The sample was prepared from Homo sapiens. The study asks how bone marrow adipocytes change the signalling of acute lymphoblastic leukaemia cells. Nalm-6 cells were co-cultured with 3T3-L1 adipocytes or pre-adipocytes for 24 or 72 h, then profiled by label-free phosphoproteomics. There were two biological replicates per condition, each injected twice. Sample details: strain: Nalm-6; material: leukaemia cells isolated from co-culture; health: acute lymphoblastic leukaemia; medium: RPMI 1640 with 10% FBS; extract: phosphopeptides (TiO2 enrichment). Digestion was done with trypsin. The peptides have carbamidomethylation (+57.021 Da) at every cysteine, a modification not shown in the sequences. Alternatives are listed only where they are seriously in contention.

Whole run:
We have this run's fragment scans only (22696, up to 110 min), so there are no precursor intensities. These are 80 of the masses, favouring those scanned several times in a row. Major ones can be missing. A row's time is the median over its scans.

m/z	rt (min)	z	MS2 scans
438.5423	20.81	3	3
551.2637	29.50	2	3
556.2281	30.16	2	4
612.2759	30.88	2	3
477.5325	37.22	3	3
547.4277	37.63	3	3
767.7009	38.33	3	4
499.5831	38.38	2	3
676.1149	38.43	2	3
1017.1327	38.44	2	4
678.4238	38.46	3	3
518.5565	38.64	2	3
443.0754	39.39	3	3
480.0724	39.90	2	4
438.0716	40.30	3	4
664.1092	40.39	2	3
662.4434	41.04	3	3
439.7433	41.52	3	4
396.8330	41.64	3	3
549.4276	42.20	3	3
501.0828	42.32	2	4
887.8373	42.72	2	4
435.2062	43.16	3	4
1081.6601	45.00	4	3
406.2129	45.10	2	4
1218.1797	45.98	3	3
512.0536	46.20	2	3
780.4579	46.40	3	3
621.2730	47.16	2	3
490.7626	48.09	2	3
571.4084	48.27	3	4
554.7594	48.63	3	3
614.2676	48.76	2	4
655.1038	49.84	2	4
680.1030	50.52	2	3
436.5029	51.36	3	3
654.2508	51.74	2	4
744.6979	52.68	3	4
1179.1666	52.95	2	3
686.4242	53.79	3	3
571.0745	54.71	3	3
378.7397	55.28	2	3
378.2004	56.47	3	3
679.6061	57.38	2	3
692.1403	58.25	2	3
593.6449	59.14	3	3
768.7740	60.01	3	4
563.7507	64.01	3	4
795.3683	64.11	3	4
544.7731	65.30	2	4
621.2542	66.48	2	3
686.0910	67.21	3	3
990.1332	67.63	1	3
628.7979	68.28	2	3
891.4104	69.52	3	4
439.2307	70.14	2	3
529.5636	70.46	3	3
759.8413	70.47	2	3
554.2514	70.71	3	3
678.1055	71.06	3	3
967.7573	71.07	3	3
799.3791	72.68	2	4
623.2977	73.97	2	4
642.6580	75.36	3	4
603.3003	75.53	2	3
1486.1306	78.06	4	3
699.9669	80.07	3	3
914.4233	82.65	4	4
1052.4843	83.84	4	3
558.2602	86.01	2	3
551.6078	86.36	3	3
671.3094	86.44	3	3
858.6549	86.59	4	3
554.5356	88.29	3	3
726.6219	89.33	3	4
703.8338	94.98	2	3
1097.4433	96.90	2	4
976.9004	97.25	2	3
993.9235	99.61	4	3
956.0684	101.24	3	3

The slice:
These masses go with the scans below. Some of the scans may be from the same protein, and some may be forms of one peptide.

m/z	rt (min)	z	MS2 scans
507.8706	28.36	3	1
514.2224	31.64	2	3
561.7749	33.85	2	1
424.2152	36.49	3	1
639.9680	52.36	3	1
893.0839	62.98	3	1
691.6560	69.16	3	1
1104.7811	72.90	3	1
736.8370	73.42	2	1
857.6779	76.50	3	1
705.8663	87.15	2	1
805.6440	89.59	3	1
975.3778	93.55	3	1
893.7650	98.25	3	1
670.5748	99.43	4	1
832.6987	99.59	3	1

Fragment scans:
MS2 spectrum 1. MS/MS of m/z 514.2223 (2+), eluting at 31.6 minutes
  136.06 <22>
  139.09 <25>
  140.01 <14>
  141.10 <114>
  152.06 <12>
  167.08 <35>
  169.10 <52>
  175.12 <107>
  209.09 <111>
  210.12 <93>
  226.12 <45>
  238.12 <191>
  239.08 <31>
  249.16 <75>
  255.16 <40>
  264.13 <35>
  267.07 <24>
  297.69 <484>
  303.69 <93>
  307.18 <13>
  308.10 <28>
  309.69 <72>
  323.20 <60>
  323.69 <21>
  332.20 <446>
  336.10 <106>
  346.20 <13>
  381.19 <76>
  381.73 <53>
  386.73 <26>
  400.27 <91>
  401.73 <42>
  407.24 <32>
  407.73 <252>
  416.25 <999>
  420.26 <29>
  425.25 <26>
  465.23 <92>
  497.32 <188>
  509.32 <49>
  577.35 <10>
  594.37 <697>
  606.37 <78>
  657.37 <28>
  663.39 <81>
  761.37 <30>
Assignments:
y1 175.12
y3 400.27
y4 497.32
y4^2 249.16
y5 594.37
y5^2 297.69
y6 761.37
y6^2 381.19
b2 267.07
y5-NH3 577.35
y6-H3PO4 663.39
y6-H3PO4^2 332.20
y7-H3PO4^2 381.73
b2-H3PO4 169.10
b3-H3PO4 336.10
a1 140.01
a2 239.08
precursor-H3PO4^2 465.23
internal PPPK 420.26
Candidate: S(ph)VS(ph)PPPKR
Reliability: 0.99
From: Serine/arginine-rich splicing factor 6 (SRSF6, Q13247)

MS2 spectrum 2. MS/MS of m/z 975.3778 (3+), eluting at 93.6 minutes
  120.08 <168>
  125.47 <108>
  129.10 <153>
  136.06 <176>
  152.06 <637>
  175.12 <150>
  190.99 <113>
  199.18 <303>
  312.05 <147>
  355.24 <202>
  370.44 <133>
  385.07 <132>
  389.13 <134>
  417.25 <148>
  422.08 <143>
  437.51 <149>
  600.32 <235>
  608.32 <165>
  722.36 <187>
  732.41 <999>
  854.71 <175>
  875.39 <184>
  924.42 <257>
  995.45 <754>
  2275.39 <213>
Assignments:
y1 175.12
y5 608.32
y6 722.36
y8 924.42
y9 995.45
a2 199.18
imm(F) 120.08
Candidate: LIS(ph)METSSSSDDSCDSFASDNFANTR
Reliability: 0.10
Next best: LISMETSSSSDDS(ph)CDSFASDNFANTR (confidence 0.10); LISMETS(ph)SSSDDSCDSFASDNFANTR (confidence 0.05); LISMETSS(ph)SSDDSCDSFASDNFANTR (confidence 0.05)
Same sequence; the site is what is uncertain.
From: Cell division cycle-associated protein 7 (CDCA7, Q9BWT1), if the peptide is right

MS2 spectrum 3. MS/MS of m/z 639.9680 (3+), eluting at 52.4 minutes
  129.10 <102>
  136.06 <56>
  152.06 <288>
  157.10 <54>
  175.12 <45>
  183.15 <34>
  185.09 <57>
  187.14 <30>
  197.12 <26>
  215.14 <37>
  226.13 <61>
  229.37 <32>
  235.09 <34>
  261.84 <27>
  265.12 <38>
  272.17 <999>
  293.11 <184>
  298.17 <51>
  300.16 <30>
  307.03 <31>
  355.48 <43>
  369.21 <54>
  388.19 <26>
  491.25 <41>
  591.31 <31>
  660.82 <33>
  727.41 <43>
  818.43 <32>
Assignments:
y1 175.12
y2 272.17
b2 185.09
b3 298.17
b4 369.21
y16-H3PO4^2 818.43
a2 157.10
Candidate: SPLAMSHASGVKTS(ph)PDPR
Reliability: 0.60
Next best: SPLAMSHASGVKT(ph)SPDPR (confidence 0.10); SPLAMSHAS(ph)GVKTSPDPR (confidence 0.10); SPLAMS(ph)HASGVKTSPDPR (confidence 0.10)
Same sequence; the site is what is uncertain.
From: Lysine-rich nucleolar protein 1 (KNOP1, Q1ED39)

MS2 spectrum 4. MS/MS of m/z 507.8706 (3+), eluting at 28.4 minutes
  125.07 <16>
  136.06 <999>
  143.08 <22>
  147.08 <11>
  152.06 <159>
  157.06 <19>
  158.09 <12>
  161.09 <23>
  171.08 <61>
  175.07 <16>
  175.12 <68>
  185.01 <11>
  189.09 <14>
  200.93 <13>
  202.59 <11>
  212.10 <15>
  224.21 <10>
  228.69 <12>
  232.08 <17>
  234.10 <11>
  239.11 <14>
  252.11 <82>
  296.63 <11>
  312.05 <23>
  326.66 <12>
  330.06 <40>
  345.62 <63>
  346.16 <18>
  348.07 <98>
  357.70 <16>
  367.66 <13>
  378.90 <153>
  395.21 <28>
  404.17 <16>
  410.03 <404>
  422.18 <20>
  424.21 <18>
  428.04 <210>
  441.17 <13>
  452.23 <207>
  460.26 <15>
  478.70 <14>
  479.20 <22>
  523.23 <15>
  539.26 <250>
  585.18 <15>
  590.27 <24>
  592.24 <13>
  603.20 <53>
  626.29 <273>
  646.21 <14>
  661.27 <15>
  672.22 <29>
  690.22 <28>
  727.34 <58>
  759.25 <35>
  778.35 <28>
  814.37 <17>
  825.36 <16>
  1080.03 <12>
Assignments:
y1 175.12
y3 395.21
y4 452.23
y5 539.26
y6 626.29
y7 727.34
y8 814.37
b2 252.11
y1-NH3 158.09
b2-H2O 234.10
b4-H3PO4 422.18
b5-H3PO4 523.23
b5-H2O 603.20
b6-H2O 690.22
b6-H2O^2 345.62
Candidate: HNS(ph)TTSSTSSGGYR
Reliability: 0.65
Next best: HNST(ph)TSSTSSGGYR (confidence 0.25); HNSTT(ph)SSTSSGGYR (confidence 0.10)
Same sequence; the site is what is uncertain.
From: Abl interactor 1 (ABI1, Q8IZP0)

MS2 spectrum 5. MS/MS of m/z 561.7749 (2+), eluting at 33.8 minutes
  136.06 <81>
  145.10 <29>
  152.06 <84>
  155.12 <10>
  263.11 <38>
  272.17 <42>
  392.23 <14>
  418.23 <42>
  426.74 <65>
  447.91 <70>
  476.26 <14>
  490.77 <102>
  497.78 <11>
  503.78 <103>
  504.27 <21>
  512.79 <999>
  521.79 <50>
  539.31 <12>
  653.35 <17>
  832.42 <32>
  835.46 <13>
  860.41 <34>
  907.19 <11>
Assignments:
y2 272.17
y6^2 392.23
y4-NH3 539.31
y5-NH3 653.35
y7-H3PO4^2 426.74
a2 145.10
precursor-H3PO4^2 512.79
Candidate: TAS(ph)LNQRPR
Reliability: 0.80
Next best: T(ph)ASLNQRPR (confidence 0.05)
Same sequence; the site is what is uncertain.
From: Abl interactor 1 (ABI1, Q8IZP0)

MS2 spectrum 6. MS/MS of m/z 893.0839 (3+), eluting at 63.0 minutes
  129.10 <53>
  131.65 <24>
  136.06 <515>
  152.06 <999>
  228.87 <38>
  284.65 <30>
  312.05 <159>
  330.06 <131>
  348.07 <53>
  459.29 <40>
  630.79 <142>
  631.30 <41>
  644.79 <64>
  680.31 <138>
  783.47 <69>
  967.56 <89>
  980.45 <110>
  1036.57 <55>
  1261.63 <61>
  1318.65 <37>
Assignments:
y4 459.29
y7 783.47
y9 967.56
y12 1318.65
b11^2 644.79
b12^2 680.31
y1-H2O 129.10
y10-H3PO4 1036.57
b9-H3PO4 980.45
b12-H3PO4 1261.63
Candidate: TDSQSVRHS(ph)PIAPSS(ph)PSPQVLAQK
Reliability: 0.30
Next best: T(ph)DSQSVRHSPIAPSS(ph)PSPQVLAQK (confidence 0.15); TDSQSVRHS(ph)PIAPS(ph)SPSPQVLAQK (confidence 0.10); TDS(ph)QSVRHSPIAPSS(ph)PSPQVLAQK (confidence 0.10)
Same sequence; the site is what is uncertain.
From: Inner centromere protein (INCENP, Q9NQS7), if the peptide is right

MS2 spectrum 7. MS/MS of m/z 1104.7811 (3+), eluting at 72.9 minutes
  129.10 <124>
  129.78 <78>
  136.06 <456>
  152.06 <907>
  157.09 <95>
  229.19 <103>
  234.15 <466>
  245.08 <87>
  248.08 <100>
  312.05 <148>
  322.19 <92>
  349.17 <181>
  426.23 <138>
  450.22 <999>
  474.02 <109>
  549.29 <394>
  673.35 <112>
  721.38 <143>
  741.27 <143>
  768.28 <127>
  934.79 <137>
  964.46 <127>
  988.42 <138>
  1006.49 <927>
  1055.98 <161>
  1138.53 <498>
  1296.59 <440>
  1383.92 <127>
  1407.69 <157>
Assignments:
y2 234.15
y3 349.17
y4 450.22
y5 549.29
y7 721.38
y9 964.46
y11 1138.53
y13 1296.59
y1-H2O 129.10
internal ED 245.08
Candidate: TTS(ph)EDNEVFGEADANQNNGTSSQDTAVTDSK
Reliability: 0.45
Next best: TT(ph)SEDNEVFGEADANQNNGTSSQDTAVTDSK (confidence 0.25); T(ph)TSEDNEVFGEADANQNNGTSSQDTAVTDSK (confidence 0.20)
Same sequence; the site is what is uncertain.
From: Myelin basic protein (MBP, P02686)

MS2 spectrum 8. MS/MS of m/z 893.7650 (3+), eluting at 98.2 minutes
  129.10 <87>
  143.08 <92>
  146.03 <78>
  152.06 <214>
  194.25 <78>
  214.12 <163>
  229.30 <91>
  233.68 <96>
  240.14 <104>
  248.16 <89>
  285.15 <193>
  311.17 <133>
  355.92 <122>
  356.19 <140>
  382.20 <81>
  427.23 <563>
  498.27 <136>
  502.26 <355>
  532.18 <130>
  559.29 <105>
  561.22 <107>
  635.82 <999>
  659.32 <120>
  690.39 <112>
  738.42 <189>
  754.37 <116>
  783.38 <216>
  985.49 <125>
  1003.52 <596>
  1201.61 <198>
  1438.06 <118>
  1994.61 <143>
Assignments:
y2 248.16
y6 690.39
y9 1003.52
y9^2 502.26
y11 1201.61
b2 143.08
b3 214.12
b4 285.15
b5 356.19
b6 427.23
b7 498.27
y1-H2O 129.10
y12-H3PO4^2 635.82
b10-H2O 783.38
internal AAP 240.14
Candidate: AAAAAAAATMALAAPSS(ph)PTPESPTMLTK
Reliability: 0.75
Next best: AAAAAAAATMALAAPS(ph)SPTPESPTMLTK (confidence 0.15)
Same sequence; the site is what is uncertain.
From: Inner centromere protein (INCENP, Q9NQS7)

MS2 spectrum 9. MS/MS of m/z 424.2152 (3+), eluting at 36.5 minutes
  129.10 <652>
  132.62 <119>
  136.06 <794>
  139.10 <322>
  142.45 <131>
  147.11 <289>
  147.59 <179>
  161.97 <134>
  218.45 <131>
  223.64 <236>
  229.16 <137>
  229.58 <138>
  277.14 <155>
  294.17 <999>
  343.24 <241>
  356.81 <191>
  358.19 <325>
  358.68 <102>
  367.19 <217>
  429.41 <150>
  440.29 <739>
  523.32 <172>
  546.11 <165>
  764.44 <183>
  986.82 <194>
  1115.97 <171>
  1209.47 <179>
Assignments:
y1 147.11
y3 343.24
y4 440.29
b2 294.17
b2^2 147.59
y1-H2O 129.10
y5-H3PO4 523.32
b2-NH3 277.14
b7-H3PO4^2 367.19
Candidate: RHPTGTT(ph)PPVK
Reliability: 0.80
Next best: RHPTGT(ph)TPPVK (confidence 0.10); RHPT(ph)GTTPPVK (confidence 0.10)
Same sequence; the site is what is uncertain.
From: Paired amphipathic helix protein Sin3a (SIN3A, Q96ST3)

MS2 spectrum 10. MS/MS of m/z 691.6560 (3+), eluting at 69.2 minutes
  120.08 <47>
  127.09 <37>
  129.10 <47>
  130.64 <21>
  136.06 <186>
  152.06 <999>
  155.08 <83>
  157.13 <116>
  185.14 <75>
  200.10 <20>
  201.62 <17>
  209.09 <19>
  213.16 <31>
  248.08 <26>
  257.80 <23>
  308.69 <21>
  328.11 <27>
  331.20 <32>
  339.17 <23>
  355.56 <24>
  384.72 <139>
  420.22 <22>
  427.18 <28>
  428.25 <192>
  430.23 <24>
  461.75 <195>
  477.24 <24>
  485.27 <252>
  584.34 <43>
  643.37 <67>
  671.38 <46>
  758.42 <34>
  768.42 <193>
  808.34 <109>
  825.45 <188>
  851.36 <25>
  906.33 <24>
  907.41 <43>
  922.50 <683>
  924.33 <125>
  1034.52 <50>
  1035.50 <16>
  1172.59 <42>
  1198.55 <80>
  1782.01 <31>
Assignments:
y3 331.20
y4 428.25
y5 485.27
y6 584.34
y7 671.38
y8 768.42
y8^2 384.72
y9 825.45
y10 922.50
y10^2 461.75
b5 430.23
b9 924.33
y1-H2O 129.10
b9-H2O 906.33
a2 157.13
internal PG-CO 127.09
internal PG 155.08
internal PDD 328.11
internal PGPS 339.17
internal PDDV 427.18
Candidate: ALSGTS(ph)PDDVQPGPSVGPPSK
Reliability: 0.98
From: Nitric oxide synthase-interacting protein (NOSIP, Q9Y314)

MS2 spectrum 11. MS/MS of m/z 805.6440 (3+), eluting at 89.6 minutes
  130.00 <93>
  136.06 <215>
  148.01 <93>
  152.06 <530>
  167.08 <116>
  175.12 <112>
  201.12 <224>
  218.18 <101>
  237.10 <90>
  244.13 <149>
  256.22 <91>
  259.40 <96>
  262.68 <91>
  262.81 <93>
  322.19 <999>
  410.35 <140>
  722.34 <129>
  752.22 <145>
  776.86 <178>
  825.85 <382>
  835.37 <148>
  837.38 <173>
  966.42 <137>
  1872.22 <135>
Assignments:
y1 175.12
y2 322.19
y6 722.34
y7 837.38
y8 966.42
b2 201.12
y14-H3PO4^2 825.85
Candidate: LSTTPS(ph)PTS(ph)S(ph)LHEDGVEDFR
Reliability: 0.20
Next best: LSTTPS(ph)PT(ph)SS(ph)LHEDGVEDFR (confidence 0.15); LSTT(ph)PSPTS(ph)S(ph)LHEDGVEDFR (confidence 0.10); LSTTPS(ph)PT(ph)S(ph)SLHEDGVEDFR (confidence 0.10)
Same sequence; the site is what is uncertain.
From: TOX high mobility group box family member 4 (TOX4, O94842), if the peptide is right

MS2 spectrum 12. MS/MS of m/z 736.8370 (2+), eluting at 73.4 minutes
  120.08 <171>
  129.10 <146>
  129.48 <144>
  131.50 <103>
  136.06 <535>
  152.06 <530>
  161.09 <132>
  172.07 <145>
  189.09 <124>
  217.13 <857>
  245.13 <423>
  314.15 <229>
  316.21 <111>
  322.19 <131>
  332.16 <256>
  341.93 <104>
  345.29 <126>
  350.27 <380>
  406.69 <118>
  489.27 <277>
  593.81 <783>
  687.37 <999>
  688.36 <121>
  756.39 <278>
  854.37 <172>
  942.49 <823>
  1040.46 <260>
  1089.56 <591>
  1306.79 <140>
Assignments:
y5 489.27
y7 687.37
y8 854.37
y10 1040.46
b2 189.09
y1-H2O 129.10
y8-H3PO4 756.39
y10-H3PO4 942.49
y11-H3PO4 1089.56
y12-H3PO4^2 593.81
a2 161.09
internal PF-CO 217.13
internal PF 245.13
internal SPF-H2O 314.15
internal SPF 332.16
imm(F) 120.08
Candidate: TSPFSVS(ph)PTGPSTK
Reliability: 0.90
From: POU domain, class 2, transcription factor 2 (POU2F2, P09086)

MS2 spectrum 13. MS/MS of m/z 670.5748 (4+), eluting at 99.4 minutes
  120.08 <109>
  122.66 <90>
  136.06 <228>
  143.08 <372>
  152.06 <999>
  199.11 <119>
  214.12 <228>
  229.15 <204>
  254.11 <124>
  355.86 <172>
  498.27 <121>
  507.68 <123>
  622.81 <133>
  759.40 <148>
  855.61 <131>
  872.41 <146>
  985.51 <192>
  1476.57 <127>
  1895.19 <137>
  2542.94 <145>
Assignments:
b2 143.08
b3 214.12
b7 498.27
b12 985.51
Candidate: AAAAAAAATMALAAPSSPTPES(ph)PTMLTK
Reliability: 0.35
Next best: AAAAAAAATMALAAPSSPTPESPTMLT(ph)K (confidence 0.10)
Same sequence; the site is what is uncertain.
From: Inner centromere protein (INCENP, Q9NQS7), if the peptide is right

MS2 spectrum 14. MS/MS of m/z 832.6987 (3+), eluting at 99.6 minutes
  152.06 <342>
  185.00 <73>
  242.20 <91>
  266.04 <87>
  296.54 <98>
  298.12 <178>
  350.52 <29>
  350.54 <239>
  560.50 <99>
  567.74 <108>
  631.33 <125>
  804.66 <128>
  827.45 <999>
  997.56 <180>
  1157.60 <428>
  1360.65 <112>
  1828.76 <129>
Assignments:
y5 631.33
y7 827.45
y9 997.56
y10 1157.60
b3-H3PO4 298.12
Candidate: NNS(ph)YTCYTAAICGLPVHATFR
Reliability: 0.45
Next best: NNSYTCY(ph)TAAICGLPVHATFR (confidence 0.15); NNSYTCYT(ph)AAICGLPVHATFR (confidence 0.10); NNSY(ph)TCYTAAICGLPVHATFR (confidence 0.10)
Same sequence; the site is what is uncertain.
From: Sodium-dependent phosphate transporter 2 (SLC20A2, Q08357), if the peptide is right

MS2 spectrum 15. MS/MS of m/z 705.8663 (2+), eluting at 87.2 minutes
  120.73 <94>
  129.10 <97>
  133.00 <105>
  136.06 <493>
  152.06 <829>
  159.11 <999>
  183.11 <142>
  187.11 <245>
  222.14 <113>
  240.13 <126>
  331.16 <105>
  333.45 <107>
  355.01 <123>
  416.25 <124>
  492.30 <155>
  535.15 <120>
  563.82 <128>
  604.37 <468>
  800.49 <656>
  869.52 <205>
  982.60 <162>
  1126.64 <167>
Assignments:
y6 604.37
y8 800.49
b2 187.11
b4 331.16
y1-H2O 129.10
y9-H3PO4 869.52
y10-H3PO4 982.60
y12-H3PO4 1126.64
y12-H3PO4^2 563.82
a2 159.11
Candidate: SVGSLS(ph)PVSASVLK
Reliability: 0.90
From: Protein DBF4 homolog A (DBF4, Q9UBU7)

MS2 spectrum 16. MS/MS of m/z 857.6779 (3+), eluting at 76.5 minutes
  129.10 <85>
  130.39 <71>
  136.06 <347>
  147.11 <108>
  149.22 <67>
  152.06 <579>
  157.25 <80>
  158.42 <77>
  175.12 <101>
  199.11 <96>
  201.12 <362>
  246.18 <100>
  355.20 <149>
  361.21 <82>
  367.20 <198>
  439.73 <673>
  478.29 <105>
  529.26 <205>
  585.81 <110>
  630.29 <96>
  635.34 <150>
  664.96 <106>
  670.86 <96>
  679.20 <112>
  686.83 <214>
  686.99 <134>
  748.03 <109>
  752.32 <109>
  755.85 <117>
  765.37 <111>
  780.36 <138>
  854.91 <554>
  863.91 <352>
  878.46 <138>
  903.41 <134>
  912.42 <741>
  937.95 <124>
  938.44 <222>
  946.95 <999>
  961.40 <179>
Assignments:
y1 175.12
y3 478.29
y7 878.46
y7^2 439.73
y10^2 630.29
y11^2 686.83
b2 201.12
y15-H3PO4^2 863.91
Candidate: LSTT(ph)PS(ph)PTS(ph)SLHEDGVEDFRR
Reliability: 0.20
Next best: LSTT(ph)PS(ph)PT(ph)SSLHEDGVEDFRR (confidence 0.15); LSTT(ph)PS(ph)PTSS(ph)LHEDGVEDFRR (confidence 0.15); LST(ph)TPS(ph)PTS(ph)SLHEDGVEDFRR (confidence 0.05)
Same sequence; the site is what is uncertain.
From: TOX high mobility group box family member 4 (TOX4, O94842), if the peptide is right

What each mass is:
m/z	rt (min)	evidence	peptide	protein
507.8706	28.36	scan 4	HNS(ph)TTSSTSSGGYR (site uncertain)	ABI1
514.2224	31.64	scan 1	S(ph)VS(ph)PPPKR	SRSF6
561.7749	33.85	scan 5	TAS(ph)LNQRPR (site uncertain)	ABI1
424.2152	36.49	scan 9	RHPTGTT(ph)PPVK (site uncertain)	SIN3A
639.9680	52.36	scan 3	SPLAMSHASGVKTS(ph)PDPR (site uncertain)	KNOP1
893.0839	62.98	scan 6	TDSQSVRHS(ph)PIAPSS(ph)PSPQVLAQK (only a guess)	INCENP, if the peptide is right
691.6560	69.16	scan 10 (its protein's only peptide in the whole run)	ALSGTS(ph)PDDVQPGPSVGPPSK	NOSIP (rests on one peptide)
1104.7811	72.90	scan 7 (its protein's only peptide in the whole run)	TTS(ph)EDNEVFGEADANQNNGTSSQDTAVTDSK (site uncertain)	MBP (rests on one peptide)
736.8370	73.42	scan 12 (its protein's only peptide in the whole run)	TSPFSVS(ph)PTGPSTK	POU2F2 (rests on one peptide)
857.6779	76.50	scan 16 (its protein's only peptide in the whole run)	LSTT(ph)PS(ph)PTS(ph)SLHEDGVEDFRR (only a guess)	TOX4, if the peptide is right (rests on one peptide)
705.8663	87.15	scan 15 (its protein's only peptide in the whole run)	SVGSLS(ph)PVSASVLK	DBF4 (rests on one peptide)
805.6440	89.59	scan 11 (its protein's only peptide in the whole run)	LSTTPS(ph)PTS(ph)S(ph)LHEDGVEDFR (only a guess)	TOX4, if the peptide is right (rests on one peptide)
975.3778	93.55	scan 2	LIS(ph)METSSSSDDSCDSFASDNFANTR (only a guess)	CDCA7, if the peptide is right
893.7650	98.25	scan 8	AAAAAAAATMALAAPSS(ph)PTPESPTMLTK (site uncertain)	INCENP
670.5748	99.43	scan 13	AAAAAAAATMALAAPSSPTPES(ph)PTMLTK (only a guess)	INCENP, if the peptide is right
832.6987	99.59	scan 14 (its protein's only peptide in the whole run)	NNS(ph)YTCYTAAICGLPVHATFR (only a guess)	SLC20A2, if the peptide is right (rests on one peptide)

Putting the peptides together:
- Scans 4 and 5: 2 peptides of Abl interactor 1 (ABI1, Q8IZP0). These scans cover residues 229-237 and 321-334 of its 508 residues.